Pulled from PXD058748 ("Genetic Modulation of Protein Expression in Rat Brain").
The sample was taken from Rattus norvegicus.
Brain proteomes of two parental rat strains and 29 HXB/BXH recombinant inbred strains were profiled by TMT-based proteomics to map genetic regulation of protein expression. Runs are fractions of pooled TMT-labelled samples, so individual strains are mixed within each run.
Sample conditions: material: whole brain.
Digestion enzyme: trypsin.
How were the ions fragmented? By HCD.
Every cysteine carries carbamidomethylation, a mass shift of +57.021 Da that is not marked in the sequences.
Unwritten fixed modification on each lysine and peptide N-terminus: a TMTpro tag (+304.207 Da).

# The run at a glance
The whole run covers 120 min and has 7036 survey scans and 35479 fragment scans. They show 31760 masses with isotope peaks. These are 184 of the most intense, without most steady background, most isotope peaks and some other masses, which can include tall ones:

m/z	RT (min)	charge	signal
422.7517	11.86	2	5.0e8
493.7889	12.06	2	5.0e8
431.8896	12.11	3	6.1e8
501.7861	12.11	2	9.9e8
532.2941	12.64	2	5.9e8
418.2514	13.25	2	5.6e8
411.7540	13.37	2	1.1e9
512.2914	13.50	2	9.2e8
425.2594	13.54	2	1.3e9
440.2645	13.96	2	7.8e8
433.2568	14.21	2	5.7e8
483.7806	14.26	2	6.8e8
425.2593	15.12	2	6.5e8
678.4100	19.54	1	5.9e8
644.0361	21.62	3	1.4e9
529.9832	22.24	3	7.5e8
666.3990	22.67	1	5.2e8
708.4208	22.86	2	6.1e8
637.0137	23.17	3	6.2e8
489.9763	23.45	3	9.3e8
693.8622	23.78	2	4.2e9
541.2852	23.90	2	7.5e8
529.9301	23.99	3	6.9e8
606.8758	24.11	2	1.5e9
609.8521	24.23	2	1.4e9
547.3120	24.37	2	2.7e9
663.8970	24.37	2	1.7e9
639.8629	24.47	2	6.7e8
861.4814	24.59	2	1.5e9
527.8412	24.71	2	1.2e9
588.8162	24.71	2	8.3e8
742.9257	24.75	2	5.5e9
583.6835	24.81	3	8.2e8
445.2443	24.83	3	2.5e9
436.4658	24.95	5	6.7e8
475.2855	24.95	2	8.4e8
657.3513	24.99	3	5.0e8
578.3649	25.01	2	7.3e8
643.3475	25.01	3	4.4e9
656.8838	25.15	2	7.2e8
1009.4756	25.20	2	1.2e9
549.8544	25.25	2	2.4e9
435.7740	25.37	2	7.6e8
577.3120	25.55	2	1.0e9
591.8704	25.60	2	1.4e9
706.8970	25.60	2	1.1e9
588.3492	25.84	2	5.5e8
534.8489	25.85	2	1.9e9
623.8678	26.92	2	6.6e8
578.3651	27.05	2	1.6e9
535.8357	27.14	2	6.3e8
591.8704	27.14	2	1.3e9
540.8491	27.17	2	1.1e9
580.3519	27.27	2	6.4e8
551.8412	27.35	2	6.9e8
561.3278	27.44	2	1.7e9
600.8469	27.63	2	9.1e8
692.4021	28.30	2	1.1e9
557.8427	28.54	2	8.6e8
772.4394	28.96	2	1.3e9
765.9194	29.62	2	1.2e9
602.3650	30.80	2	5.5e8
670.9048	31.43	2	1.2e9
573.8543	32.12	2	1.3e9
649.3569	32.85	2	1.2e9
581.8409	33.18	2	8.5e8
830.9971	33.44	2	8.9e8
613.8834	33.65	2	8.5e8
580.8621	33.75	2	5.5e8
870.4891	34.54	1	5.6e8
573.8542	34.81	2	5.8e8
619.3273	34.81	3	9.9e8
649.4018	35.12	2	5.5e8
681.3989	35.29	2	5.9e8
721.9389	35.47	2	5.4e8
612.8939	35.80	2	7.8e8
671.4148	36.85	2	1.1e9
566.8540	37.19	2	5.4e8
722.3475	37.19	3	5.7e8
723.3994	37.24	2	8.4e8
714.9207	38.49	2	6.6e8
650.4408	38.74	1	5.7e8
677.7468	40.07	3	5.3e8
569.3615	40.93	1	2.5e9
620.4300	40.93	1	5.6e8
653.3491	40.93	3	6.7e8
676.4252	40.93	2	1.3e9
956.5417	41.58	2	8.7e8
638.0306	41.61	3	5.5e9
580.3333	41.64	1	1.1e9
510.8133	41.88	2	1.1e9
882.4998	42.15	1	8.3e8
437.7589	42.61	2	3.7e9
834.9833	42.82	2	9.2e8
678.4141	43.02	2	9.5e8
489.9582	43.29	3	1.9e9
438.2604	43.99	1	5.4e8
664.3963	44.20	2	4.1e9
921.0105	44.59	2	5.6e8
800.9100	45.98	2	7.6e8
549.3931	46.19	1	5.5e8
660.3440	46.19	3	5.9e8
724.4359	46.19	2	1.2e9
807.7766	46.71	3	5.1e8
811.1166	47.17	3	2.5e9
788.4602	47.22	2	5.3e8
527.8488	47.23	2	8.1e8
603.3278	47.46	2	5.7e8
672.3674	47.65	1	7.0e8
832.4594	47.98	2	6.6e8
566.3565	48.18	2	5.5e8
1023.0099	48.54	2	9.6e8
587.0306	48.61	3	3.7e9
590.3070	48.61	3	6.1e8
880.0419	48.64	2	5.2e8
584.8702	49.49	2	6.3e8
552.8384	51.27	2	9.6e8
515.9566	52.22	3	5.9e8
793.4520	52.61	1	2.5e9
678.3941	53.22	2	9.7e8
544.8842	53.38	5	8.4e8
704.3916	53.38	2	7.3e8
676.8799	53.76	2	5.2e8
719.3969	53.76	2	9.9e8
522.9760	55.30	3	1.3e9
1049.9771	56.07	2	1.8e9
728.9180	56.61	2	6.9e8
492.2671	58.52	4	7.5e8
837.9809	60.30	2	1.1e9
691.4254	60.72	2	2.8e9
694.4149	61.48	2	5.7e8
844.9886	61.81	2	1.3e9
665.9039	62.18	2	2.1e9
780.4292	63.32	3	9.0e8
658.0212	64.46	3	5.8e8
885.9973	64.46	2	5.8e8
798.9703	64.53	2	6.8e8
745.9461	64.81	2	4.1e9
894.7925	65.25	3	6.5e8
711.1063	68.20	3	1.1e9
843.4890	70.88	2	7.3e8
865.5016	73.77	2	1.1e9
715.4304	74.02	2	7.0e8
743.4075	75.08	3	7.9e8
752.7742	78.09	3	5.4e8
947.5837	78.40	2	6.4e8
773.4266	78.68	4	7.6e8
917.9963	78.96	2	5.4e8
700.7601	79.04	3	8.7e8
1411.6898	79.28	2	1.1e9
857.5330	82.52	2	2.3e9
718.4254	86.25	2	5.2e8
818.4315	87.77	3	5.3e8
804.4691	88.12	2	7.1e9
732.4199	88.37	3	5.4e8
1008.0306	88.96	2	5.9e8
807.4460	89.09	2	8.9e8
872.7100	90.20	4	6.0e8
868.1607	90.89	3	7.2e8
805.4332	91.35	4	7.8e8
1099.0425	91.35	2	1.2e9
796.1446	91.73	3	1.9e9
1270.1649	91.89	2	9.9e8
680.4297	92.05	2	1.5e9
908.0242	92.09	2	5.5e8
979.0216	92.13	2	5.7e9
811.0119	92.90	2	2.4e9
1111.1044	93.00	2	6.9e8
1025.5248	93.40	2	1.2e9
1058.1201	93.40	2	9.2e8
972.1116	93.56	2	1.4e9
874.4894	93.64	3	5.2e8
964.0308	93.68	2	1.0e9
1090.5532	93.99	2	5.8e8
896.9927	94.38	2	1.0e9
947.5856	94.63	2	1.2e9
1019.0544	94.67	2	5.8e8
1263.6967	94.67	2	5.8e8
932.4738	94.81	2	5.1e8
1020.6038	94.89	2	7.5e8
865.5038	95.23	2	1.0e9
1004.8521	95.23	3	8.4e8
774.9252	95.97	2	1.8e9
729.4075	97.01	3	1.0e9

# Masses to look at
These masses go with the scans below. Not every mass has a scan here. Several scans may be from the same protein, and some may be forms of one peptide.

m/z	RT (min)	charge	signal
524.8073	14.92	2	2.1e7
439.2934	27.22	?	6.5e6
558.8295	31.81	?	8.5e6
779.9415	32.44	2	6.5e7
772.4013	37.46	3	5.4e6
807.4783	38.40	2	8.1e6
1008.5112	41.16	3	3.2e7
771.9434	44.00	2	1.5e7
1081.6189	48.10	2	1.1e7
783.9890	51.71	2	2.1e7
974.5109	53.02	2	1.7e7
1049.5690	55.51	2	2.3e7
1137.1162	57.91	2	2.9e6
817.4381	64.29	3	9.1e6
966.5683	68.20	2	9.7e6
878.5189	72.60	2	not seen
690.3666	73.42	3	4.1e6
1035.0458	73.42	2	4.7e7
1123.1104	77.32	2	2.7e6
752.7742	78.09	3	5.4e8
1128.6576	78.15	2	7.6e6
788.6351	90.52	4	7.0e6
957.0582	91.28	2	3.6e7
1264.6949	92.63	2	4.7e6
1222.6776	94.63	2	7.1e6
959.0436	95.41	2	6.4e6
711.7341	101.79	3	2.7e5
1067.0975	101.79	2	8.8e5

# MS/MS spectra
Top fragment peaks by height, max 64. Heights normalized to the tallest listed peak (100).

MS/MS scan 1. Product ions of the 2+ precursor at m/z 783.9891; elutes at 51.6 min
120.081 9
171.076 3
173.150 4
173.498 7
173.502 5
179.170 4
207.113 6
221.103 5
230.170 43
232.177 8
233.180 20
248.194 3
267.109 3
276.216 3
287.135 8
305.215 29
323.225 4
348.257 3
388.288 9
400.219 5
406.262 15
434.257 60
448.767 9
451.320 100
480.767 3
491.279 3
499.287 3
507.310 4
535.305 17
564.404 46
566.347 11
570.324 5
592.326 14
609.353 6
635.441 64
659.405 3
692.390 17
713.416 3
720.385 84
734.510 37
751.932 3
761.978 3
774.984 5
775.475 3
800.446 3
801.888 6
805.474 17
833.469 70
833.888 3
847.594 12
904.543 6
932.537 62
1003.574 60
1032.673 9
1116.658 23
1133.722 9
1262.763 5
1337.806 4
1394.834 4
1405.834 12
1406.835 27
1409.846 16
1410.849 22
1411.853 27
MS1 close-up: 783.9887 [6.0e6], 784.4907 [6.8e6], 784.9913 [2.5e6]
Proposed peptides:
1) ETGQIVAIK 99%
Protein: non-specific serine/threonine protein kinase (Stk4, A0A8I5Y708)
Explained peaks:
y1	451.320
y2	564.404
y3	635.441
y4	734.510
y5	847.594
y7	1032.673
y8	1133.722
b1	434.257
b2	535.305
b3	592.326
b4	720.385
b5	833.469
b6	932.537
b7	1003.574
b8	1116.658
a1	406.262
a2	507.310
a4	692.390
a5	805.474
a6	904.543
precursor-18(2+)	774.984
precursor-17(2+)	775.475
internal TGQ	287.135
internal TGQI	400.219
cleaved tag	305.215

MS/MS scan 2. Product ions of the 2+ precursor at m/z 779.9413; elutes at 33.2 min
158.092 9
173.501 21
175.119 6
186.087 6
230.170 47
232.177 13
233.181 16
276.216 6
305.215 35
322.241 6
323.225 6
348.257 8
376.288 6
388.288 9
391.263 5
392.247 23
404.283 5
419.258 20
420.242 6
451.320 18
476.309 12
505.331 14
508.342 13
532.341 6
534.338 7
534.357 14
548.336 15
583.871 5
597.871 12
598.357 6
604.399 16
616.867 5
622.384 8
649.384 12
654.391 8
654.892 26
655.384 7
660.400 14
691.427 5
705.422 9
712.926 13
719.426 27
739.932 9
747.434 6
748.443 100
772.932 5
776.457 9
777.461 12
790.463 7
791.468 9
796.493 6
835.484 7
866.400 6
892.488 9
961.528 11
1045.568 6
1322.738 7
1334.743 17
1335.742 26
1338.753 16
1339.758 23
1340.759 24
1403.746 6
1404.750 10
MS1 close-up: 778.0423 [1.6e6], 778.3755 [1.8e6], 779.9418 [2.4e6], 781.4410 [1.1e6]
Proposed peptides:
1) NLQSVDM[Oxidation]K 90%
Protein: CD44 antigen (Cd44, P26051)
Explained peaks:
y1	451.320
y2	598.357
b1	419.258
b2	532.341
b3	660.400
b4	747.434
b6	961.528
y2-64	534.357
y3-64	649.384
y5-64	835.484
a1	391.263
cleaved tag	305.215

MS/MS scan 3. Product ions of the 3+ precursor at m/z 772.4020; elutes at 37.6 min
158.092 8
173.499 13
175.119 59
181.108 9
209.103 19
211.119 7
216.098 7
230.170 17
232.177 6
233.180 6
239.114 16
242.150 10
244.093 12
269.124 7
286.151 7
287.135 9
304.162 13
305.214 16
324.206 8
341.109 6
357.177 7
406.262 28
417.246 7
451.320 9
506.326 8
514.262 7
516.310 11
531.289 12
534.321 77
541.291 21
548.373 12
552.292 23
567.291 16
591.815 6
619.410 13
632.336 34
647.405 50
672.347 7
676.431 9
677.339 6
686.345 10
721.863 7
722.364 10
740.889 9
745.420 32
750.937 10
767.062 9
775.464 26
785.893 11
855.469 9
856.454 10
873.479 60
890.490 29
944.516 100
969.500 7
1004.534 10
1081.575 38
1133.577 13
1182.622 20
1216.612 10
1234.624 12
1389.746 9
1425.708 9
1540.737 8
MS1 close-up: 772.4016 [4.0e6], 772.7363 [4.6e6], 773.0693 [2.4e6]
Proposed peptides:
1) TQLQDNETHAQLTNLER 99%
Protein: Intraflagellar transport 74 homolog (Chlamydomonas) (Ift74, F7FIM8)
Explained peaks:
y1	175.119
y2	304.162
y3	417.246
y4	531.289
y5	632.336
y6	745.420
y7	873.479
y8	944.516
y9	1081.575
y9(2+)	541.291
y10	1182.622
y10(2+)	591.815
y12	1425.708
y13	1540.737
b1	406.262
b2	534.321
b3	647.405
b4	775.464
b5	890.490
b6	1004.534
b7	1133.577
b8	1234.624
b9(2+)	686.345
b10(2+)	721.863
b11(2+)	785.893
y1-17	158.092
y2-18	286.151
y2-17	287.135
y4-17	514.262
y7-18	855.469
y7-17	856.454
b2-18	516.310
b8-18	1216.612
b9-18(2+)	677.339
a2	506.326
a3	619.410
internal HA-28	181.108
internal HA	209.103
internal TH-28	211.119
internal TN	216.098
internal TH	239.114
internal QL	242.150
internal QD	244.093
internal LQD	357.177
cleaved tag	305.214
b10(2+) M+1	722.364

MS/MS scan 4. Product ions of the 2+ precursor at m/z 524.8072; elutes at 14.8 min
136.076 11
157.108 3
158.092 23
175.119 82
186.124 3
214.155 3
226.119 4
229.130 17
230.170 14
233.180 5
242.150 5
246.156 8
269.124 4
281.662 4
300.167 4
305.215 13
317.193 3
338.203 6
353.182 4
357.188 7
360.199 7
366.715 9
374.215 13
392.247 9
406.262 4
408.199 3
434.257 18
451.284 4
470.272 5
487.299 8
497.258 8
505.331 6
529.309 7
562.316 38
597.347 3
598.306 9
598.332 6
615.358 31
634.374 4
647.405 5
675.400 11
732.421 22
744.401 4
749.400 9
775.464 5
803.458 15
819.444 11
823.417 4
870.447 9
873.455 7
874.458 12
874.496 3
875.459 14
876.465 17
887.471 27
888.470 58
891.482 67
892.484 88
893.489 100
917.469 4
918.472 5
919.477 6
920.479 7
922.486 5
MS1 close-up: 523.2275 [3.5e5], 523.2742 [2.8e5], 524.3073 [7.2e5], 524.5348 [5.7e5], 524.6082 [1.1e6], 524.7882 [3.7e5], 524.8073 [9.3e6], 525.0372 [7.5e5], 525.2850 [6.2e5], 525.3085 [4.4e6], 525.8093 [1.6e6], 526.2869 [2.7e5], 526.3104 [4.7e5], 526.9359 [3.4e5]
Proposed peptides:
1) EQIGAAR 99%
Protein: Rho GTPase-activating protein 26 (Arhgap26, A0A8I6APL5)
Explained peaks:
y1	175.119
y2	246.156
y3	317.193
y4	374.215
y5	487.299
y6	615.358
b1	434.257
b2	562.316
b3	675.400
b4	732.421
b5	803.458
b6	874.496
y1-18	157.108
y1-17	158.092
y2-17	229.130
y3-17	300.167
y4-17	357.188
y5-17	470.272
y6-17	598.332
a1	406.262
a3	647.405
a5	775.464
internal IGA	242.150
cleaved tag	305.215

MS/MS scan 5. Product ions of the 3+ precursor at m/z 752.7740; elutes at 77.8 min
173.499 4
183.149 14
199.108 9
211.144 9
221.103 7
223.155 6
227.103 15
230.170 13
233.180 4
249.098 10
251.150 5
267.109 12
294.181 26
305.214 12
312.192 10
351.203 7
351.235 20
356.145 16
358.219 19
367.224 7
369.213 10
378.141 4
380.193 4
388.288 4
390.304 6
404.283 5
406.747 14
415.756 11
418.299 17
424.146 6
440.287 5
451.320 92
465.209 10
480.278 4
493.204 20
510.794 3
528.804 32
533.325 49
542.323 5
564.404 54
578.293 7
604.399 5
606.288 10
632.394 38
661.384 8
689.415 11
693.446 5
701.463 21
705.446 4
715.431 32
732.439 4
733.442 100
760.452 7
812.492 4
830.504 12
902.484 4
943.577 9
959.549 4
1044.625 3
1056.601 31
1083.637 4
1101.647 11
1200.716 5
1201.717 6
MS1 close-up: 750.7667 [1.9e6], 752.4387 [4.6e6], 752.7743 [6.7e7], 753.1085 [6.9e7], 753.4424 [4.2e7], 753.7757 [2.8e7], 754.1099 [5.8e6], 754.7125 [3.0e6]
Proposed peptides:
1) LDVTPLTGVPEEHIK 99%
Protein: NADH dehydrogenase [ubiquinone] iron-sulfur protein 4, mitochondrial (Ndufs4, Q5XIF3)
Explained peaks:
y1	451.320
y2	564.404
y3	701.463
y3(2+)	351.235
y4(2+)	415.756
y5	959.549
y5(2+)	480.278
y6	1056.601
y6(2+)	528.804
b1	418.299
b2	533.325
b3	632.394
b4	733.442
b6	943.577
b7	1044.625
b8	1101.647
b9	1200.716
y4-18(2+)	406.747
b4-18	715.431
b5-18	812.492
b8-18	1083.637
a1	390.304
a3	604.399
a4	705.446
internal PL-28	183.149
internal TP	199.108
internal PL	211.144
internal HI-28	223.155
internal PE	227.103
internal EH-18	249.098
internal HI	251.150
internal EH	267.109
internal TPL-18	294.181
internal TPL	312.192
internal PEE	356.145
internal PLTG	369.213
internal EHI	380.193
internal PEEH	493.204
internal PEEHI	606.288
cleaved tag	305.214
b9 M+1	1201.717
Probable second peptide in the scan: VEQVLSLEPQHELK (3+), giving b3 661.384, y3 693.446, b4 760.452, y4 830.504

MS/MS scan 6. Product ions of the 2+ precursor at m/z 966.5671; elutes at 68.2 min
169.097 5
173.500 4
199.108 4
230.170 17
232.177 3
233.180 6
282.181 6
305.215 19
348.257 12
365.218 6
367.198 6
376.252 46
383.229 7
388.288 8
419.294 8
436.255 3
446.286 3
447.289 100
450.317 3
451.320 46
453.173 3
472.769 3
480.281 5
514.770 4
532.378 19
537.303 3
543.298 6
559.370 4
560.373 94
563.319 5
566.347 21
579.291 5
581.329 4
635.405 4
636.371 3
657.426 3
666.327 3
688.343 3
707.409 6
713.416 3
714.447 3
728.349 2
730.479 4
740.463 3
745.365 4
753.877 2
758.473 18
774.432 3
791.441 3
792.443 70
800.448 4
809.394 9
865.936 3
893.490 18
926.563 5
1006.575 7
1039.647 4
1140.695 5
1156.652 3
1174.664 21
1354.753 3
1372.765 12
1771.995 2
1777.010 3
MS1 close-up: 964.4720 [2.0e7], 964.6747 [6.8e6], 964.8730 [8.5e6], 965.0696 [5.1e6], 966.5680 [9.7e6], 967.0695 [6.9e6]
Proposed peptides:
1) AALPTPALTPEDK 99%
Protein: Tyrosine-protein phosphatase non-receptor type 23 (Ptpn23, O88902)
Explained peaks:
y1	451.320
y2	566.347
y4	792.443
y5	893.490
y6	1006.575
y8	1174.664
y10	1372.765
b1	376.252
b2	447.289
b3	560.373
b4	657.426
b5	758.473
b7	926.563
b8	1039.647
b9	1140.695
y4-18	774.432
y8-18	1156.652
y10-18	1354.753
b5-18	740.463
a1	348.257
a2	419.294
a3	532.378
a5	730.479
internal PA	169.097
internal PT	199.108
internal ALP	282.181
internal PTPA	367.198
internal ALPT	383.229
internal PTPAL	480.281
internal PTPALT	581.329
cleaved tag	305.215

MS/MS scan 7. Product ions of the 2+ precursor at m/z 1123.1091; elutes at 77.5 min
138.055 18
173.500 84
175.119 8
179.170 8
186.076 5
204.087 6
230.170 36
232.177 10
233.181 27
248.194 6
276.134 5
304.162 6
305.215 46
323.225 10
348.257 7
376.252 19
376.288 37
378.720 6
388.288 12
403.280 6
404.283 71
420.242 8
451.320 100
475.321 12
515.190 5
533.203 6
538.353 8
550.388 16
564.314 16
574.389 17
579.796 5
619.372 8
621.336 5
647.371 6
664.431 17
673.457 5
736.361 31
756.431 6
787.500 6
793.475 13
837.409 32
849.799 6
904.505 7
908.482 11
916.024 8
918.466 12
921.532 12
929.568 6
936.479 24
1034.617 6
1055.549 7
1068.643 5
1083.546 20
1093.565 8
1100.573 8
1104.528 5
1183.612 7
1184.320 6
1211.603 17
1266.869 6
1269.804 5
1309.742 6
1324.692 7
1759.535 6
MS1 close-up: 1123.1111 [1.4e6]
Proposed peptides:
1) VCGDTVFQLQENVK 99%
Protein: Integrin alpha-7 (Itga7, Q63258)
Explained peaks:
y1	451.320
y2	550.388
y3	664.431
y4	793.475
y5	921.532
y6	1034.617
y8	1309.742
b1	404.283
b2	564.314
b3	621.336
b4	736.361
b5	837.409
b6	936.479
b7	1083.546
b8	1211.603
b9	1324.692
y5-17	904.505
b6-18	918.466
a1	376.288
a6	908.482
a7	1055.549
a8	1183.612
internal FQ	276.134
cleaved tag	305.215

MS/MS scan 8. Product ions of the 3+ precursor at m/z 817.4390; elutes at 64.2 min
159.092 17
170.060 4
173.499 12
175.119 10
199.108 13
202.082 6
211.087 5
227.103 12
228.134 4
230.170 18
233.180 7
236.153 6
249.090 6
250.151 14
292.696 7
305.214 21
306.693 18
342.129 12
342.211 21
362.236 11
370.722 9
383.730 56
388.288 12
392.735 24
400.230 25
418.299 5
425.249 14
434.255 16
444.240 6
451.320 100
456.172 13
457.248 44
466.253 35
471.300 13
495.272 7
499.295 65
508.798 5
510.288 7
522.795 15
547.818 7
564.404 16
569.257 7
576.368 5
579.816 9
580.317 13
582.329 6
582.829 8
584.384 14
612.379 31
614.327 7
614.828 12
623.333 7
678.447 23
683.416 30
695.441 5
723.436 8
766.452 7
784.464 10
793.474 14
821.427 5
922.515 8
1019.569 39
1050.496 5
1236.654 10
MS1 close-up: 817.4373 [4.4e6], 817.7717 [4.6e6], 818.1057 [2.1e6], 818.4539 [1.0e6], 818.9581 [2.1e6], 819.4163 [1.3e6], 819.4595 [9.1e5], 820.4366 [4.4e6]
Proposed peptides:
1) GHIATM[Oxidation]LNSWPEDNIK 99%
Protein: Malic enzyme (Me3, A0A0G2K4C6)
Explained peaks:
y1	451.320
y2	564.404
y3	678.447
y4	793.474
y5	922.515
y6	1019.569
y6(2+)	510.288
b1	362.236
b2	499.295
b2(2+)	250.151
b3	612.379
b3(2+)	306.693
b4	683.416
b4(2+)	342.211
b5	784.464
b5(2+)	392.735
b6(2+)	466.253
b7(2+)	522.795
b8(2+)	579.816
b9(2+)	623.333
b5-18	766.452
b5-18(2+)	383.730
b6-18(2+)	457.248
b9-18(2+)	614.327
a2	471.300
a3	584.384
internal PE-28	199.108
internal NS	202.082
internal PE	227.103
internal LN	228.134
internal TM[Oxidation]	249.090
internal PED	342.129
internal PEDN	456.172
internal PEDNI	569.257
imm(W)	159.092
cleaved tag	305.214
b8(2+) M+1	580.317

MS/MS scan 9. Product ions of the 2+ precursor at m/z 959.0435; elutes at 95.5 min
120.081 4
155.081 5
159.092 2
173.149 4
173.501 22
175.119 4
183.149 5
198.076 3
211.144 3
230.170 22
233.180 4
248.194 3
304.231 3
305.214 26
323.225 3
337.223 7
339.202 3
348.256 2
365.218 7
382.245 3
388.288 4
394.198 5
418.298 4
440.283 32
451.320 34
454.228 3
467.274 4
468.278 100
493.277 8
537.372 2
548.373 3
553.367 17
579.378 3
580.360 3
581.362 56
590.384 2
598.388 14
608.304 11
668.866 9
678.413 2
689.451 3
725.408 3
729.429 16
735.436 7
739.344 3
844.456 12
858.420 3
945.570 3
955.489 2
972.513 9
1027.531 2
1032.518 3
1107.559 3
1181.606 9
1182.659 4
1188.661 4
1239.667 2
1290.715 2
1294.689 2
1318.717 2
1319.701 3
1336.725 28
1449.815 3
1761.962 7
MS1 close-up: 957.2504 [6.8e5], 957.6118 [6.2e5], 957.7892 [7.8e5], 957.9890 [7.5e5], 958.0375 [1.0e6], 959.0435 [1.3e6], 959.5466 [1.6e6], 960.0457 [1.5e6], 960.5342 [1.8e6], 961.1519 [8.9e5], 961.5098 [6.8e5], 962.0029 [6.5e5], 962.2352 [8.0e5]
Proposed peptides:
1) YLPGPLQDMFK 99%
Protein: Complexin-1 (Cplx1, P63041) (or a close relative)
Explained peaks:
y1	451.320
y2	598.388
y3	729.429
y4	844.456
y5	972.513
y7	1182.659
y8	1239.667
y9	1336.725
y9(2+)	668.866
y10	1449.815
y10(2+)	725.408
b1	468.278
b2	581.362
b3	678.413
b4	735.436
b6	945.570
b8	1188.661
b9	1319.701
y5-17	955.489
y9-18	1318.717
a1	440.283
a2	553.367
internal PG	155.081
internal LP-28	183.149
internal LP	211.144
internal PLQ	339.202
internal LPGP	365.218
internal PLQD	454.228
internal PGPLQ	493.277
internal PGPLQD	608.304
imm(F)	120.081
cleaved tag	305.214

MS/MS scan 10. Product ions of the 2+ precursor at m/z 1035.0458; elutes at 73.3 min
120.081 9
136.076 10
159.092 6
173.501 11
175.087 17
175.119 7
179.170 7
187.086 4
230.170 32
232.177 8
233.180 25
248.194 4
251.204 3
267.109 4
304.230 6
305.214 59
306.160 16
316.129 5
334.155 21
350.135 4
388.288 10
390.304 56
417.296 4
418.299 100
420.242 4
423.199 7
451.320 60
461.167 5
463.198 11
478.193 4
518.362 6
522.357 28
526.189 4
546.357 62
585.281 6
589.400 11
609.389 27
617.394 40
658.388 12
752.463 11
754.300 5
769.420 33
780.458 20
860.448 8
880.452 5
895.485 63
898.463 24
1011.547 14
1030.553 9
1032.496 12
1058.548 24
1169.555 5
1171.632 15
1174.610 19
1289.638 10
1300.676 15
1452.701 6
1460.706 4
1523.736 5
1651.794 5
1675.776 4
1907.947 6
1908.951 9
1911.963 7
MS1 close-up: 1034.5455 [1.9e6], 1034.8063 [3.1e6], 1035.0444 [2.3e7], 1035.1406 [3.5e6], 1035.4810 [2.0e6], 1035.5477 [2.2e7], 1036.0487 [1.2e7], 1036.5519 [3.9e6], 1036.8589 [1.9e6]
Proposed peptides:
1) IQAYDYLECSAK 99%
Protein: Rho-related GTP-binding protein RhoB (Rhob, P62747)
Explained peaks:
y1	451.320
y2	522.357
y3	609.389
y4	769.420
y5	898.463
y6	1011.547
y7	1174.610
y8	1289.638
y9	1452.701
y10	1523.736
y11	1651.794
b1	418.299
b2	546.357
b3	617.394
b4	780.458
b5	895.485
b6	1058.548
b7	1171.632
b8	1300.676
b9	1460.706
y5-18	880.452
a1	390.304
a2	518.362
a3	589.400
a4	752.463
a6	1030.553
internal AYD	350.135
internal QAYD	478.193
imm(Y)	136.076
cleaved tag	305.214

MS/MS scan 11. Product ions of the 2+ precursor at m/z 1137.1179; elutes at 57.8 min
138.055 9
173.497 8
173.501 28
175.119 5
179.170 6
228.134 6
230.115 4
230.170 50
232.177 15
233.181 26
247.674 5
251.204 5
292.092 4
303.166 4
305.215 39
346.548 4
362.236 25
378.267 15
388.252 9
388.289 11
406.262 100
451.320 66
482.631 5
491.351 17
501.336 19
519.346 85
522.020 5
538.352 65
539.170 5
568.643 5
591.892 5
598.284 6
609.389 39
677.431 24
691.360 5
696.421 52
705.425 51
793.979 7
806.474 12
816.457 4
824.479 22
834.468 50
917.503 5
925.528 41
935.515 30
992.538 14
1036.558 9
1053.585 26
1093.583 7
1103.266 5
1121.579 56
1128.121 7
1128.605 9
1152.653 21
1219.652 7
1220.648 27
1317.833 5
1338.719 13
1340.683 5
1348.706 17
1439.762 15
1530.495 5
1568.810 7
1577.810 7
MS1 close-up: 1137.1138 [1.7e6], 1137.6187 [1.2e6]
Proposed peptides:
1) TLWETGEVQTQSASK 99%
Protein: Lymphocyte-specific protein 1 (Lsp1, A0A8I5ZYW3)
Explained peaks:
y1	451.320
y2	538.352
y3	609.389
y4	696.421
y5	824.479
y6	925.528
y7	1053.585
y8	1152.653
y10	1338.719
y11	1439.762
y12	1568.810
b1	406.262
b2	519.346
b3	705.425
b4	834.468
b5	935.515
b6	992.538
b7	1121.579
b8	1220.648
b9	1348.706
b11	1577.810
y5-18	806.474
y7-17	1036.558
b2-18	501.336
b4-18	816.457
b5-18	917.503
a1	378.267
a2	491.351
a3	677.431
a7	1093.583
precursor-18(2+)	1128.121
precursor-17(2+)	1128.605
internal VQ	228.134
internal QT	230.115
cleaved tag	305.215

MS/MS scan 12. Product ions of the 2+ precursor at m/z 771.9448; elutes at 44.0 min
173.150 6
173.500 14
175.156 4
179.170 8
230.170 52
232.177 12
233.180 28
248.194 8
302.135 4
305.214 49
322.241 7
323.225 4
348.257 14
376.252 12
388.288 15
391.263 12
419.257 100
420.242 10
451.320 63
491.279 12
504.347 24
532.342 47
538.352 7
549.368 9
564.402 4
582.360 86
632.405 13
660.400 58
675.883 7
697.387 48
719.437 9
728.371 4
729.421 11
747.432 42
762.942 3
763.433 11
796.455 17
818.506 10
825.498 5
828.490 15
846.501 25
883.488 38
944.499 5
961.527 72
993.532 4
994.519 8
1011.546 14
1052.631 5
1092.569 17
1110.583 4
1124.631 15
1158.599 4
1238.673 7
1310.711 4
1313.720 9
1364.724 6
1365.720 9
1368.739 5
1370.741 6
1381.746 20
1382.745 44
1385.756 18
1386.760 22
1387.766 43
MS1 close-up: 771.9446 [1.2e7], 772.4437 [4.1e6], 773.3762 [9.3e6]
Compared with scan 2, this peptide measures about 15.99 Da lighter. Recurring here: that scan's b1, b2, b3, b4, b6 and y1. Moved by the same mass: scan 2's y2 to 582.360.
Proposed peptides:
1) NLQSVDMK 99%
Protein: CD44 antigen (Cd44, P26051)
Explained peaks:
y1	451.320
y2	582.360
y3	697.387
y4	796.455
y5	883.488
y6	1011.546
y7	1124.631
b1	419.257
b2	532.342
b3	660.400
b4	747.432
b5	846.501
b6	961.527
b7	1092.569
y6-18	993.532
y6-17	994.519
b4-18	729.421
b5-18	828.490
b6-17	944.499
a1	391.263
a2	504.347
a3	632.405
a4	719.437
a5	818.506
precursor-18(2+)	762.942
precursor-17(2+)	763.433
internal SVD	302.135
cleaved tag	305.214

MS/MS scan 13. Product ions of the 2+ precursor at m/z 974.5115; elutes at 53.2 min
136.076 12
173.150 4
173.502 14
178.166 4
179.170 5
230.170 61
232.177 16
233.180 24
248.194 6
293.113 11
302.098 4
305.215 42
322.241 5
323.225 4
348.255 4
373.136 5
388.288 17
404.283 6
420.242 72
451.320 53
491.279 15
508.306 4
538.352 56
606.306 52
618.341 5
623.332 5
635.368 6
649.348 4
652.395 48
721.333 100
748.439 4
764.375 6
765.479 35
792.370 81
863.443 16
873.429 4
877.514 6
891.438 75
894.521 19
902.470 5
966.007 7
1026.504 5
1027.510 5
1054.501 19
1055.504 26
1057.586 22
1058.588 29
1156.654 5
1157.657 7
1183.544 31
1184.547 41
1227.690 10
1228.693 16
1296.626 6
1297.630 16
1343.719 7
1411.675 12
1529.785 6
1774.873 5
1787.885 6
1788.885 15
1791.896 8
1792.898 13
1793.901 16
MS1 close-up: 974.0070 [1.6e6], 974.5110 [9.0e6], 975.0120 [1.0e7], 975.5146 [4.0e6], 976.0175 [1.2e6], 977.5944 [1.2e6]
Proposed peptides:
1) DADDAVYELNSK 99%
Protein: Serine/arginine-rich splicing factor 6 (Srsf6, G3V6S8)
Explained peaks:
y1	451.320
y2	538.352
y3	652.395
y4	765.479
y5	894.521
y6	1057.586
y7	1156.654
y8	1227.690
b1	420.242
b2	491.279
b3	606.306
b4	721.333
b5	792.370
b6	891.438
b7	1054.501
b8	1183.544
b9	1296.626
y3-17	635.368
b6-18	873.429
a5	764.375
a6	863.443
a7	1026.504
precursor-17(2+)	966.007
internal YE	293.113
internal ADD	302.098
internal ADDA	373.136
imm(Y)	136.076
cleaved tag	305.215
a7 M+1	1027.510
y6 M+1	1058.588
b8 M+1	1184.547

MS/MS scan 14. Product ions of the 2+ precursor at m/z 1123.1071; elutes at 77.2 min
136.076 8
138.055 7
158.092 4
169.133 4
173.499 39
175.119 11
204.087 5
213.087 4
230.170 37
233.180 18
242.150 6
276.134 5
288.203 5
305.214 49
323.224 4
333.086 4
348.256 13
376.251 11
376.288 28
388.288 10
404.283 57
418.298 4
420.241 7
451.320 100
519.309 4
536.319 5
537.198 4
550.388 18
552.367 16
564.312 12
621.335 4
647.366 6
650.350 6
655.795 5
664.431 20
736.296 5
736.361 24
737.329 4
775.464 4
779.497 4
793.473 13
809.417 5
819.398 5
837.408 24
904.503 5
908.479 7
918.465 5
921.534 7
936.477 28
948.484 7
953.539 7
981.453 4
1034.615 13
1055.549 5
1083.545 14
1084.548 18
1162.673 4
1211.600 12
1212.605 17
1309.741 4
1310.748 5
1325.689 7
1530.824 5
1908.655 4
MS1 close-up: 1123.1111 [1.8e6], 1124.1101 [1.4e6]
Same precursor as scan 7 and at about the same time. Shared peaks include that scan's b8, y1, y2, y3, y4, y5, y6 and y8.
Proposed peptides:
1) VCGDTVFQLQENVK 99%
Protein: Integrin alpha-7 (Itga7, Q63258)
Explained peaks:
y1	451.320
y2	550.388
y3	664.431
y4	793.473
y5	921.534
y6	1034.615
y7	1162.673
y8	1309.741
b1	404.283
b2	564.312
b3	621.335
b4	736.361
b5	837.408
b6	936.477
b7	1083.545
b8	1211.600
y4-18	775.464
y5-17	904.503
b5-18	819.398
b6-18	918.465
a1	376.288
a2	536.319
a5	809.417
a6	908.479
a7	1055.549
internal QL	242.150
internal FQ	276.134
internal CGD	333.086
cleaved tag	305.214
b7 M+1	1084.548
b8 M+1	1212.605
y8 M+1	1310.748

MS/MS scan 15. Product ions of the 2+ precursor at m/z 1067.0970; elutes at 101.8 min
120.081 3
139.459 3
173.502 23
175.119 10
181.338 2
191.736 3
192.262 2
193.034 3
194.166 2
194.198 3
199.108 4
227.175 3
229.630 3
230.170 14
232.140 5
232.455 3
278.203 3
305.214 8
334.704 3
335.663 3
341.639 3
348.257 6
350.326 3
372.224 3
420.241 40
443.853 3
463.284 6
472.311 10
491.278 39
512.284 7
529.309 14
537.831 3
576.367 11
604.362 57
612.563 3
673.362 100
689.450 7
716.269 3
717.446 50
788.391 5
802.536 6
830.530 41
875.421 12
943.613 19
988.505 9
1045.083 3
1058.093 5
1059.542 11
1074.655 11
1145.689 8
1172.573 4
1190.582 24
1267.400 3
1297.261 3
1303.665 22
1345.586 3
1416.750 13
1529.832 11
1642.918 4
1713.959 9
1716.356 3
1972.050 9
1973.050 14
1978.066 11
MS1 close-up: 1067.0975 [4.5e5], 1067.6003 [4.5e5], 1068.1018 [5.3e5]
Proposed peptides:
1) DALLLLMALSDGSPTVGR 99%
Protein: FHF complex subunit HOOK-interacting protein 1B (Fhip1b, A0ABK0LEE8)
Explained peaks:
y1	175.119
y2	232.140
y5	529.309
y7	673.362
y8	788.391
y9	875.421
y10	988.505
y11	1059.542
y12	1190.582
y13	1303.665
y14	1416.750
y15	1529.832
y16	1642.918
y17	1713.959
b1	420.241
b2	491.278
b3	604.362
b4	717.446
b5	830.530
b6	943.613
b7	1074.655
b8	1145.689
y5-17	512.284
y12-18	1172.573
a2	463.284
a3	576.367
a4	689.450
a5	802.536
precursor-18(2+)	1058.093
internal PT	199.108
internal LL	227.175
cleaved tag	305.214

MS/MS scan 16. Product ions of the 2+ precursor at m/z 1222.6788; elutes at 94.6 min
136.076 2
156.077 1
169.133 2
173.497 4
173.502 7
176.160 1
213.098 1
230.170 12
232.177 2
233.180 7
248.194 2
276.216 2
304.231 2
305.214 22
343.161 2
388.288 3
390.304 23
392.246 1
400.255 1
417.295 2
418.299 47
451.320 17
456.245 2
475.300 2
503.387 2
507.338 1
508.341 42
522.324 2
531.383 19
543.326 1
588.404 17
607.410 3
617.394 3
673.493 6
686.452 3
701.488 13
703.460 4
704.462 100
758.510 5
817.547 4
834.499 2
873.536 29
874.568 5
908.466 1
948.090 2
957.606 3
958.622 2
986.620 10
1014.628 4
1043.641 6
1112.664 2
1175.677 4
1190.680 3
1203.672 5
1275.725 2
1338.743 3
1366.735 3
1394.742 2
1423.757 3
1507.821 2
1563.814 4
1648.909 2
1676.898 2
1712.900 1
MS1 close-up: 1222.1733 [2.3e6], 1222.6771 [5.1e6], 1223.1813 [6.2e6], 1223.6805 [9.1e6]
Proposed peptides:
1) ILGLGDLGCYGM[Oxidation]GIPVGK 99%
Protein: Malic enzyme (Me3, A0A0G2K4C6)
Explained peaks:
y1	451.320
y2	508.341
y3	607.410
y4	704.462
y5	817.547
y6	874.568
b1	418.299
b2	531.383
b3	588.404
b4	701.488
b5	758.510
b6	873.536
b7	986.620
b8	1043.641
b9	1203.672
b10	1366.735
b11	1423.757
y4-18	686.452
y7-64	957.606
y8-64	1014.628
y11-64	1394.742
y12-64	1507.821
b13-64	1563.814
b14-64	1676.898
a1	390.304
a2	503.387
a4	673.493
a7	958.622
a9	1175.677
a10	1338.743
precursor-64(2+)	1190.680
internal GLGD	343.161
imm(Y)	136.076
cleaved tag	305.214

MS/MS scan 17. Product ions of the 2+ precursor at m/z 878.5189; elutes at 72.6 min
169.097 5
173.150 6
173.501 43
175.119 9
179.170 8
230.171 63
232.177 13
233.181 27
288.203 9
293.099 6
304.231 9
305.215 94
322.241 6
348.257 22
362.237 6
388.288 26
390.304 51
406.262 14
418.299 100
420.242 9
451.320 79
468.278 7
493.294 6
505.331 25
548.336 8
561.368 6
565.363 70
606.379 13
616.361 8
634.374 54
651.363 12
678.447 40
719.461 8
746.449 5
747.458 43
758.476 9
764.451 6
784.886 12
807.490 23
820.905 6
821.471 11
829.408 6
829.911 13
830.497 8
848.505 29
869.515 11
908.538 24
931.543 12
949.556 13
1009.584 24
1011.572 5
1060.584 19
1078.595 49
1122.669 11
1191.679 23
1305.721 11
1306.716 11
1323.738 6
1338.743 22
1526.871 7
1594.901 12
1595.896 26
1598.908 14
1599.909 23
Proposed peptides:
1) ISELTTEINK 99%
Protein: Intraflagellar transport 74 homolog (Chlamydomonas) (Ift74, F7FIM8)
Explained peaks:
y1	451.320
y2	565.363
y3	678.447
y4	807.490
y5	908.538
y6	1009.584
y7	1122.669
y9	1338.743
b1	418.299
b2	505.331
b3	634.374
b4	747.458
b5	848.505
b6	949.556
b7	1078.595
b8	1191.679
b9	1305.721
y2-17	548.336
b3-18	616.361
b5-18	830.497
b6-18	931.543
b7-18	1060.584
a1	390.304
a3	606.379
a4	719.461
precursor-18(2+)	869.515
cleaved tag	305.215
b9 M+1	1306.716

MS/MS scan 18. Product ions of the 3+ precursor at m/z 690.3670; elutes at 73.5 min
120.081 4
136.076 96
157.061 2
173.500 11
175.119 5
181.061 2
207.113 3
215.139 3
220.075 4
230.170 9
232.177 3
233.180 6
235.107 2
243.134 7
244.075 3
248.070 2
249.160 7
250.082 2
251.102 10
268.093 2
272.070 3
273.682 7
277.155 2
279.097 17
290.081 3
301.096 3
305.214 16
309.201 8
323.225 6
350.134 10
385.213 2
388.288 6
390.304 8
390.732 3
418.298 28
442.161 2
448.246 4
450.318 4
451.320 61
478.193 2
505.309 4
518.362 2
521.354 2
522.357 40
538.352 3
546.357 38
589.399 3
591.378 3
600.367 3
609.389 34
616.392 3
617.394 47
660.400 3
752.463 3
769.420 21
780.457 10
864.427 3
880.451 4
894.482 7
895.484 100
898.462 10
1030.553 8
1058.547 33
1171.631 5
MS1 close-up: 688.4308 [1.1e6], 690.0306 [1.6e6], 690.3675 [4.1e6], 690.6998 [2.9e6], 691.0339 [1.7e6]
Same neutral mass as scan 10, at another charge and at about the same time. The peaks in common include that scan's b5, b6, b7, y1, y2, y3, y4 and y5.
Proposed peptides:
1) IQAYDYLECSAK 99%
Protein: Rho-related GTP-binding protein RhoB (Rhob, P62747)
Explained peaks:
y1	451.320
y2	522.357
y3	609.389
y4	769.420
y4(2+)	385.213
y5	898.462
b1	418.298
b2	546.357
b3	617.394
b4	780.457
b5	895.484
b6	1058.547
b7	1171.631
y3-18	591.378
y5-18	880.451
b3-17	600.367
a1	390.304
a2	518.362
a3	589.399
a4	752.463
a6	1030.553
internal AY-28	207.113
internal LE-28	215.139
internal CS-28	220.075
internal AY	235.107
internal LE	243.134
internal CS	248.070
internal YL-28	249.160
internal YD-28	251.102
internal EC-18	272.070
internal YL	277.155
internal YD	279.097
internal EC	290.081
internal AYD	350.134
internal YDY	442.161
internal QAYD	478.193
imm(Y)	136.076
cleaved tag	305.214

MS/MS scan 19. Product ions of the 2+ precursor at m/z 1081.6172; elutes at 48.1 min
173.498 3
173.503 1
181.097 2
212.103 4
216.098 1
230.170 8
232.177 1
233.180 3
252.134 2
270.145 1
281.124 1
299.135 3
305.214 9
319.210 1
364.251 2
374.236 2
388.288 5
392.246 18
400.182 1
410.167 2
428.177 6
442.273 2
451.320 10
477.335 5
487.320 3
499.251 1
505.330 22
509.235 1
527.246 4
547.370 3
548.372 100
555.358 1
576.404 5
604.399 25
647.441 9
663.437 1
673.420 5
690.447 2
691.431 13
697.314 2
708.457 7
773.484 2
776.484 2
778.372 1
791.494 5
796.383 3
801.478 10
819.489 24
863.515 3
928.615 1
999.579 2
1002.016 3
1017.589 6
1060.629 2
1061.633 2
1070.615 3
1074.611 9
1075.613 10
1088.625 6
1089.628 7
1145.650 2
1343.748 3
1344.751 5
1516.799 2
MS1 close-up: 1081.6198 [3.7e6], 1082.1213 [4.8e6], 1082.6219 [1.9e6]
Proposed peptides:
1) SLVSQPTAPNSEVPK 99%
Protein: FERM, ARHGEF and pleckstrin domain-containing protein 1 (Farp1, F1LYQ8)
Explained peaks:
y1	451.320
y2	548.372
y3	647.441
y4	776.484
y5	863.515
y7	1074.611
y8	1145.650
y10	1343.748
b1	392.246
b2	505.330
b3	604.399
b4	691.431
b5	819.489
b7	1017.589
b8	1088.625
b2-18	487.320
b4-18	673.420
b5-18	801.478
b7-18	999.579
b8-18	1070.615
a1	364.251
a2	477.335
a3	576.404
a4	663.437
a5	791.494
a8	1060.629
internal PN	212.103
internal SQ	216.098
internal PTA-18	252.134
internal PTA	270.145
internal PNS-18	281.124
internal PNS	299.135
internal PNSE	428.177
internal PNSEV	527.246
cleaved tag	305.214
a8 M+1	1061.633
y7 M+1	1075.613
b8 M+1	1089.628
y10 M+1	1344.751

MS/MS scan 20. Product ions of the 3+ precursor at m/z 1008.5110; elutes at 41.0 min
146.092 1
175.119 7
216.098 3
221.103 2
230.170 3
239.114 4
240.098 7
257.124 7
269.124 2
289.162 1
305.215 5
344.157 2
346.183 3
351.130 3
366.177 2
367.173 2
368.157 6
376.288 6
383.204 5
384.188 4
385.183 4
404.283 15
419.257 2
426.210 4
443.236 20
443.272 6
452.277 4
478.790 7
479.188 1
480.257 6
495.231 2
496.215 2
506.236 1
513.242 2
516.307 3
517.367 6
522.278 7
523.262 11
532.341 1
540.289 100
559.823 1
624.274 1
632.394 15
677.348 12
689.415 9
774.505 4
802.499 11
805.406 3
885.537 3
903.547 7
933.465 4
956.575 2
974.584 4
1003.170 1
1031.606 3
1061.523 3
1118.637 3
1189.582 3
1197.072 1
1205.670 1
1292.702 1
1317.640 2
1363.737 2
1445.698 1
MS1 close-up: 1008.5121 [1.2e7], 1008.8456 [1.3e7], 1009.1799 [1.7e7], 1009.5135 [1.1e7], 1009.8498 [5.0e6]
Proposed peptides:
1) VLDGLTAGSSSASQQQQQQQHPPGNR 99%
Protein: Syntaxin-binding protein 5 (Stxbp5, Q9WU70)
Explained peaks:
y1	175.119
y2	289.162
y3	346.183
y4	443.236
y5	540.289
y6	677.348
y7	805.406
y8	933.465
y9	1061.523
y10	1189.582
y11	1317.640
y12	1445.698
b1	404.283
b2	517.367
b3	632.394
b4	689.415
b5	802.499
b6	903.547
b7	974.584
b8	1031.606
b9	1118.637
b10	1205.670
b11	1292.702
b12	1363.737
y4-17	426.210
y5-17	523.262
b6-18	885.537
b7-18	956.575
a1	376.288
a5	774.505
internal SQ	216.098
internal QQ	257.124
internal PGN	269.124
internal SQQ	344.157
internal PPGN	366.177
internal QQQ	385.183
internal QQQQ	513.242
cleaved tag	305.215

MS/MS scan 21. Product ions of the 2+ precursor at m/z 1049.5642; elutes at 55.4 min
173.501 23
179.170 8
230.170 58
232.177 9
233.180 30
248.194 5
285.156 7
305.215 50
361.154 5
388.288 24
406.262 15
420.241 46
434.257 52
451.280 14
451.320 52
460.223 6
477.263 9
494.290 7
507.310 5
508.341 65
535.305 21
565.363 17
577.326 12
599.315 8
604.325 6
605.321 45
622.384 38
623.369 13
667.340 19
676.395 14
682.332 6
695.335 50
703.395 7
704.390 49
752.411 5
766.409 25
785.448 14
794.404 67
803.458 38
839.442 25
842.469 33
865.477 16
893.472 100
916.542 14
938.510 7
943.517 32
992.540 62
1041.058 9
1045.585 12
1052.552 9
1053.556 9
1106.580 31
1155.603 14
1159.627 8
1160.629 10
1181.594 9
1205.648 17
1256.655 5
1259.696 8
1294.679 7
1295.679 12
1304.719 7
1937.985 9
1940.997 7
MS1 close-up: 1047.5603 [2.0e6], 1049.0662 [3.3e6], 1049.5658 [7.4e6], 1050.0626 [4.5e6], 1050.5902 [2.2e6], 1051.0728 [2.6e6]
Proposed peptides:
1) ETCVVVYTGYGNK 99%
Protein: Survival motor neuron protein (Smn1, O35876)
Explained peaks:
y1	451.320
y2	565.363
y3	622.384
y4	785.448
y5	842.469
y6	943.517
y7	1106.580
y8	1205.648
y9	1304.719
b1	434.257
b2	535.305
b3	695.335
b4	794.404
b5	893.472
b6	992.540
b7	1155.603
b8	1256.655
a1	406.262
a2	507.310
a3	667.340
a4	766.409
a5	865.477
internal TCV	361.154
internal TCVV	460.223
cleaved tag	305.215
Probable second peptide in the scan: DGQVVLENVSEDGK (2+), giving b2 477.263, y2 508.341, b3 605.321, y3 623.369, b4 704.390, y4 752.411, b5 803.458, y5 839.442, b6 916.542, y6 938.510, b7 1045.585, y7 1052.552, b8 1159.627, y8 1181.594, y9 1294.679

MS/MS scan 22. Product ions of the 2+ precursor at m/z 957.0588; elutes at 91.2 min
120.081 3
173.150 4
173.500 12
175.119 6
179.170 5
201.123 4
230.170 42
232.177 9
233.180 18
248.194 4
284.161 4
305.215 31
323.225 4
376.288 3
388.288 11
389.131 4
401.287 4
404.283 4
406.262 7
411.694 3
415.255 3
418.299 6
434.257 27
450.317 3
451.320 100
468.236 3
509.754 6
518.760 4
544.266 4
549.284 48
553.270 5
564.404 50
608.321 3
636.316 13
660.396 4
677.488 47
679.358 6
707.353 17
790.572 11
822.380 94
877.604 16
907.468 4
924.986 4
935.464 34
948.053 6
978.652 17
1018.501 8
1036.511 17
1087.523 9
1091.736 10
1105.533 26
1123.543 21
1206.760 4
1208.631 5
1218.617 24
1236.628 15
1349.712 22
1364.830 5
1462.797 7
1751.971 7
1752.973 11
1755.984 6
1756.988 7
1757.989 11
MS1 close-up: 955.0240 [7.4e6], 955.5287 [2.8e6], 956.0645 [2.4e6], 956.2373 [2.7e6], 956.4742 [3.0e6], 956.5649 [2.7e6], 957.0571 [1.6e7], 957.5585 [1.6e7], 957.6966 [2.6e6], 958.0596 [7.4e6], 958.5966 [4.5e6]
Proposed peptides:
1) EDSADITSILLK 99%
Protein: E3 ubiquitin-protein ligase HACE1 (Hace1, D3ZBM7)
Explained peaks:
y1	451.320
y2	564.404
y3	677.488
y4	790.572
y5	877.604
y6	978.652
y7	1091.736
y8	1206.760
y10	1364.830
b1	434.257
b2	549.284
b3	636.316
b4	707.353
b5	822.380
b6	935.464
b7	1036.511
b8	1123.543
b9	1236.628
b10	1349.712
b11	1462.797
b7-18	1018.501
b8-18	1105.533
b9-18	1218.617
a1	406.262
a3	608.321
a4	679.358
a6	907.468
a9	1208.631
precursor-18(2+)	948.053
internal SI	201.123
internal DSAD	389.131
internal ITSI	415.255
cleaved tag	305.215

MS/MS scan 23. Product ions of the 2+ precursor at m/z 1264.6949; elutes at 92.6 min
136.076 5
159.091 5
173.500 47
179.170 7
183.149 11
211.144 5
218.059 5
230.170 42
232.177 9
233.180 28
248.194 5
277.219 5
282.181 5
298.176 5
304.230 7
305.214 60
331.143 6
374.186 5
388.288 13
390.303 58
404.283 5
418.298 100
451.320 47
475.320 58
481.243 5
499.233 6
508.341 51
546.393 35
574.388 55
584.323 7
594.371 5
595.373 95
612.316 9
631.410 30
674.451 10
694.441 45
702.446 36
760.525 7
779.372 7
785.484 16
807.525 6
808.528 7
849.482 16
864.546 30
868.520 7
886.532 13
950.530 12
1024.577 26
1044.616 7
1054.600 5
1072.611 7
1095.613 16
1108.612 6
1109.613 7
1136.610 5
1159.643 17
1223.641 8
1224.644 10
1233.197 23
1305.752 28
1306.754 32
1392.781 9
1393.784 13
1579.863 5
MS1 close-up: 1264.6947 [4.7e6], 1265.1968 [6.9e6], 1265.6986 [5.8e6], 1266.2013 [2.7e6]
Proposed peptides:
1) IGVGAM[Oxidation]TWSPLACGIVSGK 99%
Protein: Voltage-gated potassium channel subunit beta-2 (Kcnab2, P62483)
Explained peaks:
y1	451.320
y2	508.341
y3	595.373
y4	694.441
y5	807.525
y6	864.546
y7	1024.577
y8	1095.613
y10	1305.752
y11	1392.781
b1	418.298
b2	475.320
b3	574.388
b4	631.410
b5	702.446
b6	849.482
b7	950.530
b8	1136.610
b9	1223.641
b6-64	785.484
b7-64	886.532
b8-64	1072.611
b9-64	1159.643
a1	390.303
a3	546.393
a5	674.451
a8	1108.612
internal PL-28	183.149
internal PL	211.144
internal CG	218.059
internal PLA	282.181
internal SPL	298.176
internal CGI	331.143
internal PLACG	499.233
internal PLACGI	612.316
imm(W)	159.091
cleaved tag	305.214
y5 M+1	808.528
a8 M+1	1109.613
b9 M+1	1224.644
y10 M+1	1306.754
y11 M+1	1393.784

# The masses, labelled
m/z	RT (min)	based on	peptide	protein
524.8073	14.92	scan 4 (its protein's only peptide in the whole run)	EQIGAAR	Arhgap26 (rests on one peptide)
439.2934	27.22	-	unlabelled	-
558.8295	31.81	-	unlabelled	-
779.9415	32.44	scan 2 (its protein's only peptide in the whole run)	NLQSVDM[Oxidation]K	Cd44 (rests on one peptide)
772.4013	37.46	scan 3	TQLQDNETHAQLTNLER	Ift74
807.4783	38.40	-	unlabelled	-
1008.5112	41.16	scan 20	VLDGLTAGSSSASQQQQQQQHPPGNR	Stxbp5
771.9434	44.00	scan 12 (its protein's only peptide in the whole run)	NLQSVDMK	Cd44 (rests on one peptide)
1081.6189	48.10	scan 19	SLVSQPTAPNSEVPK	Farp1
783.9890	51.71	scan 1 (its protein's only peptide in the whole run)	ETGQIVAIK	Stk4 (rests on one peptide)
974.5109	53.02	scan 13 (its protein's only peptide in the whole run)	DADDAVYELNSK	Srsf6 (rests on one peptide)
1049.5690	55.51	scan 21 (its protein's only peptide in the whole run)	ETCVVVYTGYGNK	Smn1 (rests on one peptide)
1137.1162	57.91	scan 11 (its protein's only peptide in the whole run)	TLWETGEVQTQSASK	Lsp1 (rests on one peptide)
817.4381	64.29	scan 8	GHIATM[Oxidation]LNSWPEDNIK	Me3
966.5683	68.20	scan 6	AALPTPALTPEDK	Ptpn23
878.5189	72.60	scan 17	ISELTTEINK	Ift74
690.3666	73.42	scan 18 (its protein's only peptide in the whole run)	IQAYDYLECSAK	Rhob (rests on one peptide)
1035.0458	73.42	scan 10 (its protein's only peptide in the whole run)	IQAYDYLECSAK	Rhob (rests on one peptide)
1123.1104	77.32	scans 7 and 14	VCGDTVFQLQENVK	Itga7
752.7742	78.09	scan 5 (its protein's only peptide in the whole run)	LDVTPLTGVPEEHIK	Ndufs4 (rests on one peptide)
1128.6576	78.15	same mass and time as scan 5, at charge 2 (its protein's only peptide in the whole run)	LDVTPLTGVPEEHIK	Ndufs4 (rests on one peptide)
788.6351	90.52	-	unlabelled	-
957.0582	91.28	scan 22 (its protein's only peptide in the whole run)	EDSADITSILLK	Hace1 (rests on one peptide)
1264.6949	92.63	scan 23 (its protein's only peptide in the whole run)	IGVGAM[Oxidation]TWSPLACGIVSGK	Kcnab2 (rests on one peptide)
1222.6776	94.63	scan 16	ILGLGDLGCYGM[Oxidation]GIPVGK	Me3
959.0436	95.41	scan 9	YLPGPLQDMFK	Cplx1 (or a close relative)
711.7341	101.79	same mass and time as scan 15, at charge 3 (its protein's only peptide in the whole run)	DALLLLMALSDGSPTVGR	Fhip1b (rests on one peptide)
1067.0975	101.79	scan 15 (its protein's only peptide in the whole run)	DALLLLMALSDGSPTVGR	Fhip1b (rests on one peptide)

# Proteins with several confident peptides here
- Scans 3 and 17: 2 peptides of Intraflagellar transport 74 homolog (Chlamydomonas) (Ift74, F7FIM8). These scans cover residues 105-114 and 531-547 of its 600 residues.
- Scans 8 and 16: 2 peptides of Malic enzyme (Me3, A0A0G2K4C6). These scans cover residues 166-181 and 245-262 of its 658 residues.